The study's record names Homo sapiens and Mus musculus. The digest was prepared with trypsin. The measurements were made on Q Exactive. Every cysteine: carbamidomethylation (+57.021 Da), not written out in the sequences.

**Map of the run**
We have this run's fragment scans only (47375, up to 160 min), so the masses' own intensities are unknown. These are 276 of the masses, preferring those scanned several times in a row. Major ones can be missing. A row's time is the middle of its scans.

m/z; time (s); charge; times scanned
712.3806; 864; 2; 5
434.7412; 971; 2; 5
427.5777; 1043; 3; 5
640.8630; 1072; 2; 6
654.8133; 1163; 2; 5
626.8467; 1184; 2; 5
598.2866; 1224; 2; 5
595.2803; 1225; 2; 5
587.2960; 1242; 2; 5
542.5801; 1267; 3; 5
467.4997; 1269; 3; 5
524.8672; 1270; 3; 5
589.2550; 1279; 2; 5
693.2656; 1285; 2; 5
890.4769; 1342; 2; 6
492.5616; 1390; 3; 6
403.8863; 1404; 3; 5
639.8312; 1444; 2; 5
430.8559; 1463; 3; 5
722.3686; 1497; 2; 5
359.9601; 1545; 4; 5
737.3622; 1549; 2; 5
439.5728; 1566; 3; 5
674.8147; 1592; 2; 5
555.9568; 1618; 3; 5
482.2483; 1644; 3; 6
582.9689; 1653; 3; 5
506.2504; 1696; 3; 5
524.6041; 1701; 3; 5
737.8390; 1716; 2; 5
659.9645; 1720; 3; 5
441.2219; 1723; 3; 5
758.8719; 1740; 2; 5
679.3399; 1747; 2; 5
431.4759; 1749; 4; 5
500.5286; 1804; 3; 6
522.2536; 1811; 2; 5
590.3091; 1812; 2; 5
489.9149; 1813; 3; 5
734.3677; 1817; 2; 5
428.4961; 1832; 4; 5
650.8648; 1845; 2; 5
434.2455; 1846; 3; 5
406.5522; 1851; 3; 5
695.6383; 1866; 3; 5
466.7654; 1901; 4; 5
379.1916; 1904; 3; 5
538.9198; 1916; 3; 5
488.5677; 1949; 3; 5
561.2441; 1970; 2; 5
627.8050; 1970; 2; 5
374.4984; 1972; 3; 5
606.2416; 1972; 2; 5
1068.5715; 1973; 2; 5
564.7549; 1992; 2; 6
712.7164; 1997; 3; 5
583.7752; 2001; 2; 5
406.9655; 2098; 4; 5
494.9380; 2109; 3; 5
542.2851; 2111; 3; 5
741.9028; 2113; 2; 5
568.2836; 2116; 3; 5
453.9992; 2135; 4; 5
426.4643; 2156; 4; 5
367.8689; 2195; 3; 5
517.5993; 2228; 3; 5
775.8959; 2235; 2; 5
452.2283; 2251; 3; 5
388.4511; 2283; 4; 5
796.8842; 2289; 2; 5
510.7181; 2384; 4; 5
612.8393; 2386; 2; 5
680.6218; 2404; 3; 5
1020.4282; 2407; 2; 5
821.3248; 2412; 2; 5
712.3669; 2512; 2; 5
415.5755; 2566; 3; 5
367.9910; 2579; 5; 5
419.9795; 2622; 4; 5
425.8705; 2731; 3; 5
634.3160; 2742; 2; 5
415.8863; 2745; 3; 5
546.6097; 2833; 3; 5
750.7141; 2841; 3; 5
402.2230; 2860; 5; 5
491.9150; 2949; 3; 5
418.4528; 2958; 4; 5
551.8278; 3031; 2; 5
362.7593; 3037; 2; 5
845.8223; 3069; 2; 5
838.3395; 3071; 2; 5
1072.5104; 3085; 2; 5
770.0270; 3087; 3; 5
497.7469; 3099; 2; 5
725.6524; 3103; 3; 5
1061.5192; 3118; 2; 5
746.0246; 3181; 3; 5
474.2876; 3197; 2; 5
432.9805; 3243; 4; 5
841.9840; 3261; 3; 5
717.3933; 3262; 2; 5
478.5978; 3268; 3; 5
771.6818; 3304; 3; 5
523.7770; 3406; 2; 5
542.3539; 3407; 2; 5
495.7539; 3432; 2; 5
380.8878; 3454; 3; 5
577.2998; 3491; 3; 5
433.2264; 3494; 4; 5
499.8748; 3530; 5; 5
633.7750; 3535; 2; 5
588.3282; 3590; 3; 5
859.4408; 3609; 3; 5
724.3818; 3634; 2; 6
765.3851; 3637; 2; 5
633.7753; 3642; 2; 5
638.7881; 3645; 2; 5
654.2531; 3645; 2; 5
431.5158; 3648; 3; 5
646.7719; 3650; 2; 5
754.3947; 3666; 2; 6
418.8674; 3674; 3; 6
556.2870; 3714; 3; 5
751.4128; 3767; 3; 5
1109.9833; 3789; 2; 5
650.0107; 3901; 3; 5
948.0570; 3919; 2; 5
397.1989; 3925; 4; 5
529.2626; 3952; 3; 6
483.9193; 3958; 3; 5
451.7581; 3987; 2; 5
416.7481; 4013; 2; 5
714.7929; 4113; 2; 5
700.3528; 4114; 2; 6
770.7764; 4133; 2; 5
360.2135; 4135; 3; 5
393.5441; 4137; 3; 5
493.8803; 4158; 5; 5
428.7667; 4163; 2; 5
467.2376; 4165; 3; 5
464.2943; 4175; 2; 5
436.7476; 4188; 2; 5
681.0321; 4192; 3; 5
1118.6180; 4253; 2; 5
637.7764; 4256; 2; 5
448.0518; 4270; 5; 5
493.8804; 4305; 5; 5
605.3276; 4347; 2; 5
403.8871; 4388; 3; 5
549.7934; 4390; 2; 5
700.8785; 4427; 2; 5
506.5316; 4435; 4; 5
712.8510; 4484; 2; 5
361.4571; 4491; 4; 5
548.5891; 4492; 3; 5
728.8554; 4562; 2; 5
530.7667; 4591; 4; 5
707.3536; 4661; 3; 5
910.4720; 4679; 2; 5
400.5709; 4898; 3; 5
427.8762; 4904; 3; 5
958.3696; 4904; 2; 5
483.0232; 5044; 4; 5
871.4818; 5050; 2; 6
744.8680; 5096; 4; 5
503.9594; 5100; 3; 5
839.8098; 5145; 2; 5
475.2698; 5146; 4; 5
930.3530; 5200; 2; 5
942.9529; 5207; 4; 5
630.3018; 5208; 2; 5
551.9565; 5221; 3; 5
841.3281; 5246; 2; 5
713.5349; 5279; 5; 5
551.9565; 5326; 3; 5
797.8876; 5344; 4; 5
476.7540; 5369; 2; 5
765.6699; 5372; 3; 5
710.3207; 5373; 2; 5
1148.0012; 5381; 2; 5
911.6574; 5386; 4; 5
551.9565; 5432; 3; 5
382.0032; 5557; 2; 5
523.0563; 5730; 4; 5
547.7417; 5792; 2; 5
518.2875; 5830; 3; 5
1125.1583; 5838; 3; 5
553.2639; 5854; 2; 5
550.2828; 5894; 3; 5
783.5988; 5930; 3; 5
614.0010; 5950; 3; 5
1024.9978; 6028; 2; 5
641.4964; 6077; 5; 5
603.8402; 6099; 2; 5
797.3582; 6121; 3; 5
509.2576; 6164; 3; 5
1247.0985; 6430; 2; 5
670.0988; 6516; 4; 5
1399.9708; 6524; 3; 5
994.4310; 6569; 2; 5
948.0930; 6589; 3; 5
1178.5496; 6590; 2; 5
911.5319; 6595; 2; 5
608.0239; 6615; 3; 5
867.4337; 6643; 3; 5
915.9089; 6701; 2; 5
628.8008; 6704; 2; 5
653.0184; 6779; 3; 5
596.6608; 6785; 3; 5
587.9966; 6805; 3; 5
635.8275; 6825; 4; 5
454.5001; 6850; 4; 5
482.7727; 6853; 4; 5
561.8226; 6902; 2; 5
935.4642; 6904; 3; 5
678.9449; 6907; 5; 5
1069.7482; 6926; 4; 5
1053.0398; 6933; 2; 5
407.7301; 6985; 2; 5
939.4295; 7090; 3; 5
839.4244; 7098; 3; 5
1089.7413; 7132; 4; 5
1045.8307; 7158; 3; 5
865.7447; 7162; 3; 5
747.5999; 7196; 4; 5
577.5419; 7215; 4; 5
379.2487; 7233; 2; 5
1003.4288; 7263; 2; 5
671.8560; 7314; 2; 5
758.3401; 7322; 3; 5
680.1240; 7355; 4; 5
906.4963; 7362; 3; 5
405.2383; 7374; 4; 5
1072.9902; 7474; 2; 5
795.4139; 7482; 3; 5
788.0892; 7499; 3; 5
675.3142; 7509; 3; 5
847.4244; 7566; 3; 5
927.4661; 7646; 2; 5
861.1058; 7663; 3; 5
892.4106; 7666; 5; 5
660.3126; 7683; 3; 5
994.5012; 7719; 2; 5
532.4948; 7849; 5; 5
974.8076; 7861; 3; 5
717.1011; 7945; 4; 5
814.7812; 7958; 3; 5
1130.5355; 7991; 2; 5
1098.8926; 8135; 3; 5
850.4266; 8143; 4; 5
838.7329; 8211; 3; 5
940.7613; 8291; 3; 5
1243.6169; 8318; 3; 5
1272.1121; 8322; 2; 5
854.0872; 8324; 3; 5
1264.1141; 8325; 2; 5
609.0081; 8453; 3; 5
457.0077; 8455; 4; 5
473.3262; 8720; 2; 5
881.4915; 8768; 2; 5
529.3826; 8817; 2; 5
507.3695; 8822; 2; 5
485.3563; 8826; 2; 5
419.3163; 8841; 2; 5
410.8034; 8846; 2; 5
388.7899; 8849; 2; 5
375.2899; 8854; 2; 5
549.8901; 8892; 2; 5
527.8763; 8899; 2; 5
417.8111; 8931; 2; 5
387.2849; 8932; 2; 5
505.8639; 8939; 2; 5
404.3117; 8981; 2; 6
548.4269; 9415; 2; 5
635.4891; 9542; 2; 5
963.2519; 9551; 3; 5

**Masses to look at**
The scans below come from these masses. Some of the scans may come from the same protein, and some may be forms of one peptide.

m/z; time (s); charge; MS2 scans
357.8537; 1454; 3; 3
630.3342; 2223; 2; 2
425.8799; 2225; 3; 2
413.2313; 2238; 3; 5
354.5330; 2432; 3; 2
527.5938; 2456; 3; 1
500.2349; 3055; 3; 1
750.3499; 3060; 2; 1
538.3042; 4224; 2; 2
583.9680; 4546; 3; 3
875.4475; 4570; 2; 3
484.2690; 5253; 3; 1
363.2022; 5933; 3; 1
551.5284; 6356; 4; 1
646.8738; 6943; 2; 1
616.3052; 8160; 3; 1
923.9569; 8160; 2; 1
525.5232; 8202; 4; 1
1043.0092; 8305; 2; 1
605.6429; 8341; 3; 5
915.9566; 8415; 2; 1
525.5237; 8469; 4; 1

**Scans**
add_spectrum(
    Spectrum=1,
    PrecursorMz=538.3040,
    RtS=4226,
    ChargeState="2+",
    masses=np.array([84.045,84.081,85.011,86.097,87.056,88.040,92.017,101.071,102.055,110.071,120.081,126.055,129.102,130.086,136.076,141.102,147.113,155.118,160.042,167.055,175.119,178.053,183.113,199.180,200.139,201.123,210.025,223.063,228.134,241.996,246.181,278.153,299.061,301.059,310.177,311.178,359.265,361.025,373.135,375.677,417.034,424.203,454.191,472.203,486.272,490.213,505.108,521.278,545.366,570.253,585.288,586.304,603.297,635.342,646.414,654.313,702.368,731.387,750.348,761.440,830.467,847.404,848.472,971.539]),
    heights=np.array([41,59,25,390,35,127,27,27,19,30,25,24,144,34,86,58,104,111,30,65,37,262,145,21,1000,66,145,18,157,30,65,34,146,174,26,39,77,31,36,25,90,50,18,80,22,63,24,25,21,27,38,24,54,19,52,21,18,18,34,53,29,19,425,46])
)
Best hit: NISDTSVIVK, very high
Peak annotations:
84.08 immonium K-NH3
86.10 immonium L/I
87.06 a1
88.04 immonium D
129.10 y1-H2O
130.09 y1-NH3
147.11 y1
183.11 int. IS-H2O
200.14 a2
201.12 int. IS
228.13 b2
246.18 y2
359.27 y3
545.37 y5
646.41 y6
761.44 y7
830.47 y8-H2O
848.47 y8

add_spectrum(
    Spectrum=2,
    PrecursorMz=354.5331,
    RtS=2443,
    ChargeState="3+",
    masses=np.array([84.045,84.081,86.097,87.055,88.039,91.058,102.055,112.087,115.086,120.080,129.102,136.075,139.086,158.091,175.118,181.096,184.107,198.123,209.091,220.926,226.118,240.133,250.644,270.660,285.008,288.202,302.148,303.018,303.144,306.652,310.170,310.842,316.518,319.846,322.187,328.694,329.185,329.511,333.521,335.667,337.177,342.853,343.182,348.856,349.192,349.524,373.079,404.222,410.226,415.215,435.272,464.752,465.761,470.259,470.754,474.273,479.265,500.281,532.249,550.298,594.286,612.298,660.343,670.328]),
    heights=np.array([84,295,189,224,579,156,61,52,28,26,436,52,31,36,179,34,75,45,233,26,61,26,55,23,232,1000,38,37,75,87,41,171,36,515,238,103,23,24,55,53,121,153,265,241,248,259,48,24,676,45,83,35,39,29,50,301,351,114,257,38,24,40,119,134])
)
Best hit: NKYRPDLR, very high
Peak annotations:
84.08 immonium K-NH3
86.10 immonium L/I
87.06 a1
88.04 immonium D
112.09 immonium R-NH3
136.08 immonium Y
158.09 y1-NH3
175.12 y1
226.12 b2-NH3
250.64 y4 2+
288.20 y2
316.52 y7 3+
328.69 y5 2+
348.86 p-NH3 3+
349.19 p-NH3 3+ M+1
349.52 p-NH3 3+ M+2
410.23 y6 2+
465.76 y7-NH3 2+
474.27 y7 2+
500.28 y4
532.25 int. YRPD

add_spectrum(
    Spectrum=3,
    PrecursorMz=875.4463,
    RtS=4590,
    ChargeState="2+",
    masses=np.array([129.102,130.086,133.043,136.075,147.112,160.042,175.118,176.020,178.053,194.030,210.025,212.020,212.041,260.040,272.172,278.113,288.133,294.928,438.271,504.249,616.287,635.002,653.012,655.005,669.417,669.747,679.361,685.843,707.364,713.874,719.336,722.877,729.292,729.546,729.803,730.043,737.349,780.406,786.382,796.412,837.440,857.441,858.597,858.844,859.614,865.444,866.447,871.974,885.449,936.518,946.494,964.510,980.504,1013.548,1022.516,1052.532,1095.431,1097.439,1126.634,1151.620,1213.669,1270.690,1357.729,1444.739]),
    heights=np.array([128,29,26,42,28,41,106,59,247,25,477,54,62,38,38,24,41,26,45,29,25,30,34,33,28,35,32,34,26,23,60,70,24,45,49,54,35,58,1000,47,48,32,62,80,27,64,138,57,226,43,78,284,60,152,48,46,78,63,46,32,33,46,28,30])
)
Best hit: ASFSSGSLKVPGGAGGGSAR, very high
Peak annotations:
175.12 y1
288.13 b3-H2O
504.25 y6
679.36 y16 2+
713.87 y17-H2O 2+
719.34 b8-H2O
722.88 y17 2+
737.35 b8
786.38 y10
796.41 y18 2+
837.44 a9
865.44 b9
866.45 p-H2O 2+
885.45 y11
936.52 a10
946.49 b10-H2O
964.51 b10
1013.55 y12
1126.63 y13
1213.67 y14
1270.69 y15
1357.73 y16
1444.74 y17

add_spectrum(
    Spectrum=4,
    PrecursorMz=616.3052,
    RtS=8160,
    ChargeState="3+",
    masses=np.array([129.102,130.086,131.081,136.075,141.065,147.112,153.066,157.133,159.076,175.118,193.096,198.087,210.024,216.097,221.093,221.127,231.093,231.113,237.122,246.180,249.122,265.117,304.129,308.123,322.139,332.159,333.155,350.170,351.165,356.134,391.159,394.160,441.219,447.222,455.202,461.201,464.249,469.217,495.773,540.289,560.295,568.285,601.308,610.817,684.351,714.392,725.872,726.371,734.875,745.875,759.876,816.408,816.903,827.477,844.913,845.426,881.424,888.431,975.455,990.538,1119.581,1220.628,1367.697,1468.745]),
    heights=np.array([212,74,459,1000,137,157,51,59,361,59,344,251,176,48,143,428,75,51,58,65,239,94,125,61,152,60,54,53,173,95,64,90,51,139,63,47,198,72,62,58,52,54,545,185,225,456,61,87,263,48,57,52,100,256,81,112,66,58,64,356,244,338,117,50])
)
Best hit: ASGYTFTEYIIHW[Dioxidation]VK, high
Peak annotations:
129.10 y1-H2O
130.09 y1-NH3
131.08 a2
136.08 immonium Y
141.07 b2-H2O
147.11 y1
159.08 b2
193.10 int. GY-CO
198.09 b3-H2O
216.10 b3
221.09 int. GY
221.13 int. TF-CO
231.11 int. TF-H2O
237.12 int. YT-CO
246.18 y2
249.12 int. TF
265.12 int. YT
304.13 int. GYT-H2O
308.12 int. SGY
322.14 int. GYT
332.16 int. TFT-H2O
350.17 int. TFT
356.13 int. HW[Dioxidation]
394.16 int. TEY
447.22 y3-NH3
455.20 int. HW[Dioxidation]V
464.25 y3
469.22 int. IHW[Dioxidation]
495.77 y7 2+
560.30 y8 2+
568.29 int. IHW[Dioxidation]V
601.31 y4
610.82 y9 2+
684.35 y10 2+
714.39 y5
725.87 y11-H2O 2+
726.37 y11-H2O 2+ M+1
734.88 y11 2+
816.41 y12 2+
816.90 y12 2+ M+1
827.48 y6
844.91 y13 2+
888.43 y14 2+
990.54 y7
1119.58 y8
1220.63 y9
1367.70 y10
1468.75 y11

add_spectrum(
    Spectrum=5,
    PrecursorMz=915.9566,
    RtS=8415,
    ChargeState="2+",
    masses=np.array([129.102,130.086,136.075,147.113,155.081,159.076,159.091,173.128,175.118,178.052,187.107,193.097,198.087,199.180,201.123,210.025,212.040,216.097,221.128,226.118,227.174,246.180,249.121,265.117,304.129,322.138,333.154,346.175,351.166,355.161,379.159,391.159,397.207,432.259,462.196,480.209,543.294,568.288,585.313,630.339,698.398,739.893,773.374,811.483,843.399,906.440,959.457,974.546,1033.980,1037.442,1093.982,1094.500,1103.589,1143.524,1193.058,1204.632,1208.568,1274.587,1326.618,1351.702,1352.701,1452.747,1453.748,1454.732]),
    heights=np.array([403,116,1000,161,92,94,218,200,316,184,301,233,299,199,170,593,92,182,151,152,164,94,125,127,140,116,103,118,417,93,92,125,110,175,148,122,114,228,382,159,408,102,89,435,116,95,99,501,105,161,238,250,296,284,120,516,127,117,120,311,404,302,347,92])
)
Compared with scan 4, this peptide measures about 16.00 Da lighter. Recurring here: that scan's b2, b3, y1 and y2. Moved by the same mass: that scan's y4 to 585.31, y5 to 698.40, y6 to 811.48, y7 to 974.55, y8 to 1103.59.
Best hit: ASGYTFTEYIIH[Oxidation]WVK, moderate
Peak annotations:
129.10 y1-H2O
130.09 y1-NH3
136.08 immonium Y
147.11 y1
159.08 b2
159.09 immonium W
198.09 b3-H2O
199.18 int. II-CO
216.10 b3
221.13 int. TF-CO
227.17 int. II
246.18 y2
249.12 int. TF
265.12 int. YT
304.13 int. GYT-H2O
322.14 int. GYT
351.17 a4
379.16 b4
432.26 y3
462.20 b5-H2O
480.21 b5
543.29 y8-H2O 2+
568.29 y4-NH3
585.31 y4
698.40 y5
811.48 y6
974.55 y7
1103.59 y8
1204.63 y9
1351.70 y10
1352.70 y10 M+1
1452.75 y11
1453.75 y11 M+1

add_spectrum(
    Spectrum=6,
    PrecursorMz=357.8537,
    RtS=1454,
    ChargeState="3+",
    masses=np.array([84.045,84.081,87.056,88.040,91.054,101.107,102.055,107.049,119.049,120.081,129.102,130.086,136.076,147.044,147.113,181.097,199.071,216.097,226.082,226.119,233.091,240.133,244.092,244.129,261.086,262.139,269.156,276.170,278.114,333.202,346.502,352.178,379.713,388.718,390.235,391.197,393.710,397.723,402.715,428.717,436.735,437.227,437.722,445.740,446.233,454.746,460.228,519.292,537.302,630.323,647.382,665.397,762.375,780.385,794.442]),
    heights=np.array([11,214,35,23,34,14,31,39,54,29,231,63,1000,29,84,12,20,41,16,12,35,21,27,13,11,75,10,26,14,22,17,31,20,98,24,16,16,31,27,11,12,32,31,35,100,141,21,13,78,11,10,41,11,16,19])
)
Best hit: YNEKFKDK, very high
Peak annotations:
84.05 immonium E-H2O
84.08 immonium K-NH3
87.06 immonium N
88.04 immonium D
101.11 immonium K
102.06 immonium E
120.08 immonium F
129.10 y1-H2O
130.09 y1-NH3
136.08 immonium Y
147.11 y1
216.10 int. NE-CO
226.08 int. NE-H2O
244.09 int. NE
244.13 y2-H2O
261.09 b2-NH3
262.14 y2
269.16 y4 2+
276.17 int. KF
278.11 b2
333.20 y5 2+
352.18 p-NH3 3+
388.72 y6-H2O 2+
390.24 y3
391.20 int. FKD
397.72 y6 2+
445.74 y7-H2O 2+
446.23 y7-NH3 2+
454.75 y7 2+
519.29 y4-H2O
537.30 y4
647.38 y5-H2O
665.40 y5
794.44 y6

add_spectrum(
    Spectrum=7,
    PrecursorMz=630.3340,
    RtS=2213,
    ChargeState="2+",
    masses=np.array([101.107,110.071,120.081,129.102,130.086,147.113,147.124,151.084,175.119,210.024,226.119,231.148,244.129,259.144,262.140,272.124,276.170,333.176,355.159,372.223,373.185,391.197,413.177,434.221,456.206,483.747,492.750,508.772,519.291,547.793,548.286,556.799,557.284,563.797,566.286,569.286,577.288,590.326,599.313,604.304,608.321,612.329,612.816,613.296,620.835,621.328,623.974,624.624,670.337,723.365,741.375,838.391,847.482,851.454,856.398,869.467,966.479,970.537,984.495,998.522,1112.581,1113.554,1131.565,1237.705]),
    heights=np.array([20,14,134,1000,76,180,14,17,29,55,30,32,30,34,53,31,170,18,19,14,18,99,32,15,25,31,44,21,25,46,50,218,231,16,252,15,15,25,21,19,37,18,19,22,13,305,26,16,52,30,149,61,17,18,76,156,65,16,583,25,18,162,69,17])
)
Best hit: not identified

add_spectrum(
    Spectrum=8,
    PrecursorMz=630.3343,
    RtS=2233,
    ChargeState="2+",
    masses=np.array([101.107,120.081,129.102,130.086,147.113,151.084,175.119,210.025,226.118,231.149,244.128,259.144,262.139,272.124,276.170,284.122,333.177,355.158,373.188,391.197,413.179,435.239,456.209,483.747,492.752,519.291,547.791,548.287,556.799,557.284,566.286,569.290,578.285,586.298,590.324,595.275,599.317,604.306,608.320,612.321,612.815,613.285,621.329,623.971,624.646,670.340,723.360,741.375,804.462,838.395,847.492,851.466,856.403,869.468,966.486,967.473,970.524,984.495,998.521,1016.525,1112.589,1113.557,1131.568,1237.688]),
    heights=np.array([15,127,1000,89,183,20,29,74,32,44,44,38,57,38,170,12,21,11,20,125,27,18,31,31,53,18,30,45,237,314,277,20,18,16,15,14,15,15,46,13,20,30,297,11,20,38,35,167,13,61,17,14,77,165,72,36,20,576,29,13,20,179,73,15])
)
Best hit: FKDKATLTADK plus a sodium ion in place of a proton (+21.982 Da), site not determined, high
Peak annotations:
101.11 immonium K
120.08 immonium F
129.10 y1-H2O
130.09 y1-NH3
147.11 y1
244.13 int. KD
259.14 b2-NH3
276.17 b2
284.12 y2
355.16 y3
373.19 b3-H2O
391.20 b3
435.24 y8 2+
456.21 y4
483.75 y9-H2O 2+
492.75 y9 2+
519.29 b4
547.79 y10-H2O 2+
548.29 y10-NH3 2+
556.80 y10 2+
557.28 b10 2+
569.29 y5
590.32 b5
621.33 p-H2O 2+
670.34 y6
723.36 y7-H2O
741.38 y7
804.46 b7
851.47 y8-H2O
869.47 y8
966.49 y9-H2O
967.47 y9-NH3
984.50 y9
1112.59 y10
1113.56 b10

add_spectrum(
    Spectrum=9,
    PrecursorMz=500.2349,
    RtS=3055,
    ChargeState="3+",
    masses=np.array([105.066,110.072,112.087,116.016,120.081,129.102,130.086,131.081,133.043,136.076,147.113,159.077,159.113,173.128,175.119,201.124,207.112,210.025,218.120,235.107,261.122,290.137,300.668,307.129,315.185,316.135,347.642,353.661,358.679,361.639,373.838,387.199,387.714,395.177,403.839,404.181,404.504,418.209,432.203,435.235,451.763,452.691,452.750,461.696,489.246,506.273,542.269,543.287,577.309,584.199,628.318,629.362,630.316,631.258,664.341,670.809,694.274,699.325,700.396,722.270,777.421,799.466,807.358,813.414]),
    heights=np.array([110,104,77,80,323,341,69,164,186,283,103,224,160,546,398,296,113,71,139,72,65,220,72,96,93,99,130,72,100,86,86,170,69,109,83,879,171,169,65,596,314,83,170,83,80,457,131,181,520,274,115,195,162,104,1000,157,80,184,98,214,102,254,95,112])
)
Best hit: TGSRCCISAAPYR, very high
Peak annotations:
112.09 immonium R-NH3
131.08 a2
133.04 immonium C(cam)
136.08 immonium Y
159.08 b2
175.12 y1
218.12 y3 2+
361.64 b6 2+
418.21 y3-NH3
435.24 y3
452.69 b8-H2O 2+
461.70 b8 2+
489.25 y4-NH3
506.27 y4
577.31 y5
664.34 y6
670.81 y11 2+
694.27 a6
699.33 y12 2+
722.27 b6
777.42 y7

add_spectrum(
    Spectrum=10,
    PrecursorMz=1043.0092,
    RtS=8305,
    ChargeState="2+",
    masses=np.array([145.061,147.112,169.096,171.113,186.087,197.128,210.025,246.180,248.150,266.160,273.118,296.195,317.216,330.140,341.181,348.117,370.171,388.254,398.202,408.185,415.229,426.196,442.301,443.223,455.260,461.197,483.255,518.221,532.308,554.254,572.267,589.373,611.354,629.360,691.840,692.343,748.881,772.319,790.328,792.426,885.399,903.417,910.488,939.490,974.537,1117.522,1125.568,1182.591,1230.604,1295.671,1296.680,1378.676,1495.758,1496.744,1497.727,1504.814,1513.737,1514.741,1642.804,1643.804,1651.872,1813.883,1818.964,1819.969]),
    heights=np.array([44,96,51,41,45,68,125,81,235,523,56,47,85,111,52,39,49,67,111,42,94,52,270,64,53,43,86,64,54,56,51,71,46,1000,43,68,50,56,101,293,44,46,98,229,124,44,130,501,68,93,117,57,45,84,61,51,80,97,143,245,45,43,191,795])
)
Best hit: SGQGLEWIGWFYP[Oxidation]GSGSIK, very low / SGQGLEWIGW[Oxidation]FYPGSGSIK, very low / SGQGLEW[Oxidation]IGWFYPGSGSIK, very low
Same sequence; the site is what is uncertain.
Peak annotations, taking the likeliest candidate:
145.06 b2
147.11 y1
273.12 b3
330.14 b4
415.23 a5
426.20 b5-NH3
443.22 b5
554.25 b6-H2O
572.27 b6
1513.74 y13
1514.74 y13 M+1

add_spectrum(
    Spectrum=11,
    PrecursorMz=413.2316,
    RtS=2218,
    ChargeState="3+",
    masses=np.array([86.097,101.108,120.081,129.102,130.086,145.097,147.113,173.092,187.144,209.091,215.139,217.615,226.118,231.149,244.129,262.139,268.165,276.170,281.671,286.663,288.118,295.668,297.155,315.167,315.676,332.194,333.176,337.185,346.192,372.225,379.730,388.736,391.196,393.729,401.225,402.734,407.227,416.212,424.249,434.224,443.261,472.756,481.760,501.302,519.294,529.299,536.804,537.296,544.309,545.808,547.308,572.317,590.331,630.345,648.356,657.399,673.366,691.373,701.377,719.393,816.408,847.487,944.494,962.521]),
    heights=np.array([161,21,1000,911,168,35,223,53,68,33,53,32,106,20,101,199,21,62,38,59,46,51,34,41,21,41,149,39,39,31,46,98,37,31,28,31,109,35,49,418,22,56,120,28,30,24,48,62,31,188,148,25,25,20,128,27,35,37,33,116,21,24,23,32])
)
Against scan 8, the neutral mass is about 21.98 Da lighter. The peaks in common include that scan's b2, b3, b4, b5 and y1. Shifted by that mass: that scan's y2 to 262.14, y3 to 333.18, y4 to 434.22, y5 to 547.31, y6 to 648.36.
Best hit: FKDKATLTADK, very high
Peak annotations:
86.10 immonium L/I
101.11 immonium K
120.08 immonium F
129.10 y1-H2O
130.09 y1-NH3
145.10 int. AT-CO
147.11 y1
173.09 int. AT
187.14 int. TL-CO
215.14 int. TL
217.62 y4 2+
244.13 y2-H2O
262.14 y2
276.17 b2
286.66 b5-H2O 2+
288.12 int. TAD
295.67 b5 2+
315.17 y3-H2O
315.68 y6-H2O 2+
333.18 y3
337.19 b6-H2O 2+
346.19 b6 2+
372.23 int. KDK
391.20 b3
393.73 b7-H2O 2+
402.73 b7 2+
407.23 p-H2O 3+
416.21 y4-H2O
424.25 y8 2+
434.22 y4
443.26 int. KDKA
472.76 y9-H2O 2+
481.76 y9 2+
519.29 b4
529.30 y5-H2O
536.80 y10-H2O 2+
537.30 y10-NH3 2+
545.81 y10 2+
547.31 y5
572.32 b5-H2O
590.33 b5
630.35 y6-H2O
648.36 y6
673.37 b6-H2O
691.37 b6
701.38 y7-H2O
719.39 y7
847.49 y8
962.52 y9

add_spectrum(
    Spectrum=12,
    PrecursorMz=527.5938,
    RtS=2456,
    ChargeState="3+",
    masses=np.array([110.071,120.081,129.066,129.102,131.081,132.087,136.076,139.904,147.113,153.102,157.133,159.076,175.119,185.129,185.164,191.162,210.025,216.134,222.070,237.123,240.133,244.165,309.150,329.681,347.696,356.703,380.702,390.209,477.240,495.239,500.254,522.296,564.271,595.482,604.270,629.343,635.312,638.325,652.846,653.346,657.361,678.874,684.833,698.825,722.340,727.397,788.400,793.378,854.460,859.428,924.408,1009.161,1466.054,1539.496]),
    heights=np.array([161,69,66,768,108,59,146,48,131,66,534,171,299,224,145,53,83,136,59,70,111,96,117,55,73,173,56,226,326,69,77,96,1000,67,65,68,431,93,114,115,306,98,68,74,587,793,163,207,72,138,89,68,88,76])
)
Best hit: ALSKQEMASASSSQR, very high
Peak annotations:
131.08 int. AS-CO
157.13 a2
159.08 int. AS
175.12 y1
185.13 b2
216.13 int. SK
244.17 a3
309.15 y6-H2O 2+
390.21 y3
477.24 y4
500.25 b10-H2O 2+
564.27 y5
635.31 y6
657.36 b6
698.83 y13 2+
722.34 y7
788.40 b7
793.38 y8
859.43 b8
924.41 y9

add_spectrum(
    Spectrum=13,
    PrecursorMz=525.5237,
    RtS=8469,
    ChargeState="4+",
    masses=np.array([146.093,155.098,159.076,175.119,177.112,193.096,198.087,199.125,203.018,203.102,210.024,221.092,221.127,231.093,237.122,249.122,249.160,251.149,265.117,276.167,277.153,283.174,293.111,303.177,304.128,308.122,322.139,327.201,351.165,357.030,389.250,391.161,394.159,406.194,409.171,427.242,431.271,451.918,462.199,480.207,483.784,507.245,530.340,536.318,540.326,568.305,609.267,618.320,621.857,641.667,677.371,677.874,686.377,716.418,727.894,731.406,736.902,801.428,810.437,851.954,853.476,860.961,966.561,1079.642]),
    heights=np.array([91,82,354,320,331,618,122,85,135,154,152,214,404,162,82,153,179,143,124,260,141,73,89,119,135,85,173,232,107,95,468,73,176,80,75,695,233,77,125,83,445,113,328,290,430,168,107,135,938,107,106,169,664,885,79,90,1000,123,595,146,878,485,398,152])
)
Compared with scan 4, this peptide measures about 252.17 Da heavier. Shared peaks include scan 4's b2. Moved by the same mass, divided by the ion's charge: that scan's y3 to 716.42 (y5 here), y4 to 853.48 (y6 here), y5 to 966.56 (y7 here), y6 to 1079.64 (y8 here), y7 2+ to 621.86 (y9 2+ here).
Best hit: ASGYTFTEYIIHWVKQR, very high
Peak annotations:
159.08 b2
175.12 y1
193.10 int. GY-CO
198.09 b3-H2O
221.09 int. GY
221.13 int. TF-CO
237.12 int. YT-CO
249.12 int. TF
249.16 int. YI-CO
251.15 int. IH
265.12 int. YT
277.15 int. YI
293.11 int. EY
303.18 y2
304.13 int. GYT-H2O
308.12 int. SGY
322.14 int. GYT
394.16 int. TEY
406.19 int. EYI
409.17 int. SGYT
427.24 y6 2+
431.27 y3
462.20 b5-H2O
480.21 b5
483.78 y7 2+
507.25 int. TEYI
530.34 y4
540.33 y8 2+
609.27 b6-H2O
621.86 y9 2+
677.37 y10-H2O 2+
677.87 y10-H2O 2+ M+1
686.38 y10 2+
716.42 y5
727.89 y11-H2O 2+
736.90 y11 2+
801.43 y12-H2O 2+
810.44 y12 2+
851.95 y13-H2O 2+
853.48 y6
860.96 y13 2+
966.56 y7
1079.64 y8

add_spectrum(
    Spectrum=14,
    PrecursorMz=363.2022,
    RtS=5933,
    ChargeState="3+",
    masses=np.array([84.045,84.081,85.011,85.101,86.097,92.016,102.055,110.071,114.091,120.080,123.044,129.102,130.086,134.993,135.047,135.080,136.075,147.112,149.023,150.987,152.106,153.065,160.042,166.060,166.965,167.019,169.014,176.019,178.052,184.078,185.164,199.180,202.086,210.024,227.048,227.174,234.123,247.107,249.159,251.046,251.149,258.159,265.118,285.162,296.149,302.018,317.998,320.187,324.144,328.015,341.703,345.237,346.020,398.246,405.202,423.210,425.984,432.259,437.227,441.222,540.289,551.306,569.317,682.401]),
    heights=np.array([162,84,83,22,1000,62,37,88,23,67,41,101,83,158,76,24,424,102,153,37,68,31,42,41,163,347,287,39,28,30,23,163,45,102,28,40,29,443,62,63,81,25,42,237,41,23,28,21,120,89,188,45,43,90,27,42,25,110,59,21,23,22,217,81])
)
Best hit: EYIIHWVK, very high
Peak annotations:
84.05 immonium E-H2O
84.08 immonium K-NH3
86.10 immonium L/I
102.06 a1
110.07 immonium H
129.10 y1-H2O
130.09 y1-NH3
136.08 immonium Y
147.11 y1
199.18 int. II-CO
227.17 int. II
251.15 int. IH
265.12 a2
285.16 y4 2+
296.15 int. HW-CO
320.19 y7 3+
324.14 int. HW
341.70 y5 2+
398.25 y6 2+
423.21 int. HWV
432.26 y3
437.23 int. IHW
551.31 y4-H2O
569.32 y4
682.40 y5

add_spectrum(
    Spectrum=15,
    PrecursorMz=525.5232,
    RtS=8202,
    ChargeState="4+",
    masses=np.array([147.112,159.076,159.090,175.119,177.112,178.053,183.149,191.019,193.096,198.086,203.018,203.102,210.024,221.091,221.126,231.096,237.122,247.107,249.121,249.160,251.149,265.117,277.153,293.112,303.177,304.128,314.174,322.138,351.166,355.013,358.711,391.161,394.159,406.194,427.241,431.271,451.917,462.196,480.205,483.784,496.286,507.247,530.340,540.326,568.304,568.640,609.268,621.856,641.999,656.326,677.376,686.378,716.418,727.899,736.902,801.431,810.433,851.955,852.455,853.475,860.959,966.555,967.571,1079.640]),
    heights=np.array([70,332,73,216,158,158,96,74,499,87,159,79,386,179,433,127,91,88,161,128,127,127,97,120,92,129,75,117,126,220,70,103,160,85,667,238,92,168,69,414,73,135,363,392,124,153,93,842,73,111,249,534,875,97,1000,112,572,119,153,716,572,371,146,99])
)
The same precursor as scan 13, but 4 min earlier. The peaks in common include scan 13's y7 2+, y8, y8 2+, y9 2+, y10 2+, y11 2+, y12 2+ and y13 2+.
Best hit: ASGYTFTEYIIHWVKQR, very high
Peak annotations:
159.08 b2
159.09 immonium W
175.12 y1
193.10 int. GY-CO
198.09 b3-H2O
203.10 int. TE-CO
221.09 int. GY
221.13 int. TF-CO
231.10 int. TE
237.12 int. YT-CO
247.11 int. YT-H2O
249.12 int. TF
249.16 int. YI-CO
251.15 int. IH
265.12 int. YT
277.15 int. YI
293.11 int. EY
303.18 y2
304.13 int. GYT-H2O
322.14 int. GYT
358.71 y5 2+
394.16 int. TEY
406.19 int. EYI
427.24 y6 2+
431.27 y3
462.20 b5-H2O
480.21 b5
483.78 y7 2+
507.25 int. TEYI
530.34 y4
540.33 y8 2+
609.27 b6-H2O
621.86 y9 2+
677.38 y10-H2O 2+
686.38 y10 2+
716.42 y5
727.90 y11-H2O 2+
736.90 y11 2+
801.43 y12-H2O 2+
810.43 y12 2+
851.96 y13-H2O 2+
852.46 y13-H2O 2+ M+1
853.48 y6
860.96 y13 2+
966.56 y7
1079.64 y8

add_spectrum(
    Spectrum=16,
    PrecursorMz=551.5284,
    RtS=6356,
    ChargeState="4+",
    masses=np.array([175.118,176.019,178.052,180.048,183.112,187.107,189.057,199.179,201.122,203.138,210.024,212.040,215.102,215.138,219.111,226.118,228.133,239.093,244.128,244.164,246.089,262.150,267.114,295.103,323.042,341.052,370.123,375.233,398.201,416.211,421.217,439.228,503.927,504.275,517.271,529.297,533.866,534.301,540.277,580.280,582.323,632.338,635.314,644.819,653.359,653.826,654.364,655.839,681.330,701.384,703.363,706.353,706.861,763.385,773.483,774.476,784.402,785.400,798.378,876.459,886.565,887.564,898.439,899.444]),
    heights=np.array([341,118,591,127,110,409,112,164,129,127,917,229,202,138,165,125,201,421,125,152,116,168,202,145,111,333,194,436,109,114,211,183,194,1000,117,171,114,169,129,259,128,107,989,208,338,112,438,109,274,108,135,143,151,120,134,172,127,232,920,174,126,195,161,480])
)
Best hit: DKATLTADKSSSTVYMELSR, very high
Peak annotations:
175.12 y1
226.12 b2-H2O
244.13 b2
262.15 y2
375.23 y3
398.20 b4-H2O
416.21 b4
504.28 y4
529.30 b5
635.31 y5
644.82 b13-H2O 2+
653.83 b13 2+
701.38 b7
703.36 b14 2+
798.38 y6

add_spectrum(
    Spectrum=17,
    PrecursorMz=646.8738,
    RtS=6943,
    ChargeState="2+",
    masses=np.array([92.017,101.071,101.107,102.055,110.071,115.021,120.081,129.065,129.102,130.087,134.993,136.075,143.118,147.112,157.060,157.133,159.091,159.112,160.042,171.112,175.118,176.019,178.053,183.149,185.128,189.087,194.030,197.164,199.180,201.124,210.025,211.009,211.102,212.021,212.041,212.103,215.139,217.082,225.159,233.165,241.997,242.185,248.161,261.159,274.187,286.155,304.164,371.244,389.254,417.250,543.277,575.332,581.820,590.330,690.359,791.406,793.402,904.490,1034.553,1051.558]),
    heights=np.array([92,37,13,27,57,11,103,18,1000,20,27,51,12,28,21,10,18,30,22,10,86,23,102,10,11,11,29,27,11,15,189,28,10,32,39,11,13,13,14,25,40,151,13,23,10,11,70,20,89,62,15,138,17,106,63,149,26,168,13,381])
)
Best hit: IKFLTDGMLVR, very high
Peak annotations:
101.11 immonium K
120.08 immonium F
175.12 y1
225.16 b2-NH3
242.19 b2
274.19 y2
371.24 b3-H2O
389.25 b3
575.33 y5
581.82 y10-NH3 2+
590.33 y10 2+
690.36 y6
791.41 y7
904.49 y8
1051.56 y9

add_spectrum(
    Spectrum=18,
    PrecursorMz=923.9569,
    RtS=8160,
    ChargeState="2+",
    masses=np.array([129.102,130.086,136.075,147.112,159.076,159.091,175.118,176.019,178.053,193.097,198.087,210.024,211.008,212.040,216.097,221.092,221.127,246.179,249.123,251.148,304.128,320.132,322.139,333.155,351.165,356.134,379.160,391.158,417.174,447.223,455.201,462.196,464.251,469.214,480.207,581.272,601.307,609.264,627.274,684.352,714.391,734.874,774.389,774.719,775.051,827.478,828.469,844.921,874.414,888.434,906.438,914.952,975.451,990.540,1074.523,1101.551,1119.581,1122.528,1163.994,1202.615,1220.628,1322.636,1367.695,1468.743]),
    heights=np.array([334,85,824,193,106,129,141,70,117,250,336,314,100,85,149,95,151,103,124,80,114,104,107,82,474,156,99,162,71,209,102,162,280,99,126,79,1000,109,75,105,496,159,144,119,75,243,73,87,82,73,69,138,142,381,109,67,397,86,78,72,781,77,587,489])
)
The same neutral mass as scan 4, at another charge and at about the same time. Shared peaks include that scan's y8, y9, y10, y10 2+, y11, y11 2+, y13 2+ and y14 2+.
Best hit: ASGYTFTEYIIHW[Dioxidation]VK, high
Peak annotations:
129.10 y1-H2O
130.09 y1-NH3
136.08 immonium Y
147.11 y1
159.08 b2
159.09 immonium W
193.10 int. GY-CO
198.09 b3-H2O
216.10 b3
221.09 int. GY
221.13 int. TF-CO
246.18 y2
249.12 int. TF
251.15 int. IH
304.13 int. GYT-H2O
322.14 int. GYT
351.17 a4
356.13 int. HW[Dioxidation]
379.16 b4
447.22 y3-NH3
455.20 int. HW[Dioxidation]V
462.20 b5-H2O
464.25 y3
480.21 b5
601.31 y4
609.26 b6-H2O
627.27 b6
684.35 y10 2+
714.39 y5
734.87 y11 2+
827.48 y6
844.92 y13 2+
888.43 y14 2+
914.95 p-H2O 2+
990.54 y7
1119.58 y8
1202.62 y9-H2O
1220.63 y9
1367.70 y10
1468.74 y11

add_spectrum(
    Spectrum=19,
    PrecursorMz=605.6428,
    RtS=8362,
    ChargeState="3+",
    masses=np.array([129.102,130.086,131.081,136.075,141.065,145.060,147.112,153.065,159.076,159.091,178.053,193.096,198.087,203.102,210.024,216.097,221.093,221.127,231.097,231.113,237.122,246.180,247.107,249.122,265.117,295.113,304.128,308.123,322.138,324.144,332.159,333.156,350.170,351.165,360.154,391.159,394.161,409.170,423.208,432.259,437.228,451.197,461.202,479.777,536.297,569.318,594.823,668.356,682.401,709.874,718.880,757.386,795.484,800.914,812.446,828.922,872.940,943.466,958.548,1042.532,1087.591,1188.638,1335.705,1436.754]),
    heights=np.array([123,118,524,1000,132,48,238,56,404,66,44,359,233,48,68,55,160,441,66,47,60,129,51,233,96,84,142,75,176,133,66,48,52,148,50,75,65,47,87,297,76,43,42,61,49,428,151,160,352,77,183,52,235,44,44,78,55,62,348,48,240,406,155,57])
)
Relative to scan 4, the neutral mass is about 31.99 Da lighter. Shared peaks include that scan's b2, b3, y1 and y2. Moved by the same mass: scan 4's y3 to 432.26, y4 to 569.32, y5 to 682.40, y6 to 795.48, y7 to 958.55.
Best hit: ASGYTFTEYIIHWVK, very high
Peak annotations:
129.10 y1-H2O
130.09 y1-NH3
131.08 a2
136.08 immonium Y
141.07 b2-H2O
145.06 int. SG
147.11 y1
159.08 b2
159.09 immonium W
193.10 int. GY-CO
198.09 b3-H2O
203.10 int. TE-CO
216.10 b3
221.09 int. GY
221.13 int. TF-CO
231.10 int. TE
231.11 int. TF-H2O
237.12 int. YT-CO
246.18 y2
247.11 int. YT-H2O
249.12 int. TF
265.12 int. YT
304.13 int. GYT-H2O
308.12 int. SGY
322.14 int. GYT
324.14 int. HW
332.16 int. TFT-H2O
350.17 int. TFT
394.16 int. TEY
409.17 int. SGYT
432.26 y3
437.23 int. IHW
479.78 y7 2+
536.30 int. IHWV
569.32 y4
594.82 y9 2+
668.36 y10 2+
682.40 y5
709.87 y11-H2O 2+
718.88 y11 2+
795.48 y6
828.92 y13 2+
958.55 y7
1087.59 y8
1188.64 y9
1335.71 y10
1436.75 y11

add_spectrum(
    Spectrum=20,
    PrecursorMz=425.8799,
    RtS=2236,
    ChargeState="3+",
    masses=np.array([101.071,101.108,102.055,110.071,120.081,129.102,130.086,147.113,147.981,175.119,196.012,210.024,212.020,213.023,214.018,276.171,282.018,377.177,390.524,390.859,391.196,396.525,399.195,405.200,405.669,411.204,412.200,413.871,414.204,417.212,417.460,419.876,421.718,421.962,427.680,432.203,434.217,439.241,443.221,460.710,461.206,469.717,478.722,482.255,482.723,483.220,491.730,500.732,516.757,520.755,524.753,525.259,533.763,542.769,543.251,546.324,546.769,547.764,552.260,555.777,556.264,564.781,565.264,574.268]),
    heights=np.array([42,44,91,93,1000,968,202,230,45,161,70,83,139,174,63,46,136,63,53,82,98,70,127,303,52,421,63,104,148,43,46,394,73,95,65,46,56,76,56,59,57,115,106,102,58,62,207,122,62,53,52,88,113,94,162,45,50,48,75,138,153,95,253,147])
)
Best hit: FKDKATLTADK and a calcium ion in place of two protons (+37.947 Da), position not fixed by the fragments, very low
Peak annotations:
101.11 immonium K
120.08 immonium F
129.10 y1-H2O
130.09 y1-NH3
147.11 y1
276.17 b2
391.20 b3
419.88 p-H2O 3+
434.22 y8-H2O 2+
443.22 y8 2+
491.73 y9-H2O 2+
500.73 y9 2+
555.78 y10-H2O 2+
556.26 b10-H2O 2+
564.78 y10 2+
565.26 b10 2+

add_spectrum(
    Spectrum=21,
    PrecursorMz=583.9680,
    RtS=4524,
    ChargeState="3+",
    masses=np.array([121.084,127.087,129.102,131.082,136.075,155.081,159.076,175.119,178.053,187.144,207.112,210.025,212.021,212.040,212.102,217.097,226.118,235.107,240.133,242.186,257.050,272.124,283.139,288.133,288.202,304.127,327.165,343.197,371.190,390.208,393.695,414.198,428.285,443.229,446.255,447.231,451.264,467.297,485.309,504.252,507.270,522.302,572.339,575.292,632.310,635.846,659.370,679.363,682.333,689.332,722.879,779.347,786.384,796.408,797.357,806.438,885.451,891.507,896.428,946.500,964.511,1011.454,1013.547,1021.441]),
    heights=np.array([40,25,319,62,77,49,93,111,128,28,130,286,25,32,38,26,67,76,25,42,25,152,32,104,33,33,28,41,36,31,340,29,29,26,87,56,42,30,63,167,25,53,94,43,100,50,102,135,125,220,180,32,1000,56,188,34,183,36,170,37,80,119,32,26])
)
The same neutral mass as scan 3, at another charge. Recurring here: that scan's y1, y6, y10, y11, y12, y16 2+, y17 2+ and y18 2+.
Best hit: ASFSSGSLKVPGGAGGGSAR, very high
Peak annotations:
127.09 int. PG-CO
131.08 a2
155.08 int. PG
159.08 b2
175.12 y1
207.11 int. SF-CO
212.10 int. PGG
217.10 int. SF-H2O
235.11 int. SF
242.19 int. LK
283.14 int. PGGA
288.13 b3-H2O
390.21 y4
393.70 y10 2+
428.29 int. SLKV
443.23 y11 2+
447.23 y5
504.25 y6
575.29 y7
632.31 y8
635.85 y15 2+
679.36 y16 2+
689.33 y9
722.88 y17 2+
786.38 y10
796.41 y18 2+
885.45 y11
946.50 b10-H2O
964.51 b10
1013.55 y12

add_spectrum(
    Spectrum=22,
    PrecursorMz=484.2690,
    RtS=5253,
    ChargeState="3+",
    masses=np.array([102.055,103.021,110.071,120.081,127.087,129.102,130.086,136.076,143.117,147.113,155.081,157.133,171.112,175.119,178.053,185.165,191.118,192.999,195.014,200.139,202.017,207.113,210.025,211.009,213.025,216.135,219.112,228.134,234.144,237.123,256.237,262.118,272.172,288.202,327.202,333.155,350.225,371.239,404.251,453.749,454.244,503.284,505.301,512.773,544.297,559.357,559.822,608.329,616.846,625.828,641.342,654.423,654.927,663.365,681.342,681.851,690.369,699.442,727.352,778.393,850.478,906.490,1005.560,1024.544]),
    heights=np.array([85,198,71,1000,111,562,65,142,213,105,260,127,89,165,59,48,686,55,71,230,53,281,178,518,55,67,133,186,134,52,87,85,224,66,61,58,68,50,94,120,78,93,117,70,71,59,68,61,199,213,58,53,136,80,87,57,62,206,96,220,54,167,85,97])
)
Best hit: AFNLVKDSATGLSK, very high
Peak annotations:
120.08 immonium F
129.10 y1-H2O
130.09 y1-NH3
147.11 y1
191.12 a2
216.14 y2-H2O
219.11 b2
234.14 y2
327.20 int. NLV
333.16 b3
404.25 y4
453.75 y9 2+
503.28 y10 2+
505.30 y5
559.82 y11 2+
608.33 y12-NH3 2+
616.85 y12 2+
663.37 y7
690.37 y13 2+
778.39 y8
906.49 y9
1005.56 y10

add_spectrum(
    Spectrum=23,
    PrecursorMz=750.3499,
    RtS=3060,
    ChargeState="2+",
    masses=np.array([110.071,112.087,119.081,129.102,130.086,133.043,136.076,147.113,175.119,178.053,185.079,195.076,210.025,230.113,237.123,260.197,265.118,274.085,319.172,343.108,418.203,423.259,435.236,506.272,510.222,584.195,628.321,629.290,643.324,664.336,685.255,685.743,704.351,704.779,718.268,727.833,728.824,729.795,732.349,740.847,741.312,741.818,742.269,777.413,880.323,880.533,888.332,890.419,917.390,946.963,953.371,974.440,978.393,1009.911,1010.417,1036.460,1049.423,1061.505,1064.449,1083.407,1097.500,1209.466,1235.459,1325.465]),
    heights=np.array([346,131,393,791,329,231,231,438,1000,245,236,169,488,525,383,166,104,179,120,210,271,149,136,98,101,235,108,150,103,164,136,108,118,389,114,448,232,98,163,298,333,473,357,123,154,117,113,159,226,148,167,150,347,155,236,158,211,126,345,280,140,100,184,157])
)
Best hit: TGSRCCISAAPYR isolated at M+1, very high
Peak annotations:
112.09 immonium R-NH3
133.04 immonium C(cam)
136.08 immonium Y
175.12 y1
418.20 y3-NH3
435.24 y3
506.27 y4
664.34 y6
740.85 p-H2O 2+
777.41 y7
1036.46 a10
1064.45 b10
1097.50 y9

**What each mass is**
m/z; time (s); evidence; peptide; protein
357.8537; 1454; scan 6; YNEKFKDK; IgM heavy chain variable region (K7TRR2)
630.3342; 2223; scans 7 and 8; FKDKATLTADK and a sodium ion in place of a proton (+21.982 Da), position not fixed by the fragments; IgM heavy chain variable region (K7TRR2)
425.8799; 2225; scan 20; FKDKATLTADK with a calcium ion in place of two protons (+37.947 Da); the site is not settled (only a guess); IgM heavy chain variable region (K7TRR2), if the peptide is right
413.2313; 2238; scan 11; FKDKATLTADK; IgM heavy chain variable region (K7TRR2)
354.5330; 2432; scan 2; NKYRPDLR; RPL28
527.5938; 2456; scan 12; ALSKQEMASASSSQR; HNRNPA1 (or a close relative)
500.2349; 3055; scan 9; TGSRCCISAAPYR; -
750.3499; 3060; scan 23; TGSRCCISAAPYR isolated at M+1; -
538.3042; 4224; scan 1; NISDTSVIVK; -
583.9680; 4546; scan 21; ASFSSGSLKVPGGAGGGSAR; -
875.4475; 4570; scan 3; ASFSSGSLKVPGGAGGGSAR; -
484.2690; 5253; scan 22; AFNLVKDSATGLSK; U2AF2
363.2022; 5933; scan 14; EYIIHWVK; IgM heavy chain variable region (K7TRR2)
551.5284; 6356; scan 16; DKATLTADKSSSTVYMELSR; IgM heavy chain variable region (K7TRR2)
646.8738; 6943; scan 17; IKFLTDGMLVR; DHX35
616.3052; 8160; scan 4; ASGYTFTEYIIHW[Dioxidation]VK; IgM heavy chain variable region (K7TRR2)
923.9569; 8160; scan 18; ASGYTFTEYIIHW[Dioxidation]VK; IgM heavy chain variable region (K7TRR2)
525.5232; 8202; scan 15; ASGYTFTEYIIHWVKQR; IgM heavy chain variable region (K7TRR2)
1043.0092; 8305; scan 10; SGQGLEWIGWFYP[Oxidation]GSGSIK (only a guess); IgM heavy chain variable region (K7TRR2), if the peptide is right
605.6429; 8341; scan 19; ASGYTFTEYIIHWVK; IgM heavy chain variable region (K7TRR2)
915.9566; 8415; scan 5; ASGYTFTEYIIH[Oxidation]WVK (uncertain); IgM heavy chain variable region (K7TRR2), if the peptide is right
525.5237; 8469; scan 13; ASGYTFTEYIIHWVKQR; IgM heavy chain variable region (K7TRR2)

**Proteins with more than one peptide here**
- Scans 4, 6, 8, 11, 13, 14, 15, 16, 18 and 19: 6 peptides of IgM heavy chain variable region (K7TRR2, Mus musculus). These scans cover residues 10-26 and 46-71 of its 105 residues. Scans 5, 10 and 20 may belong here too.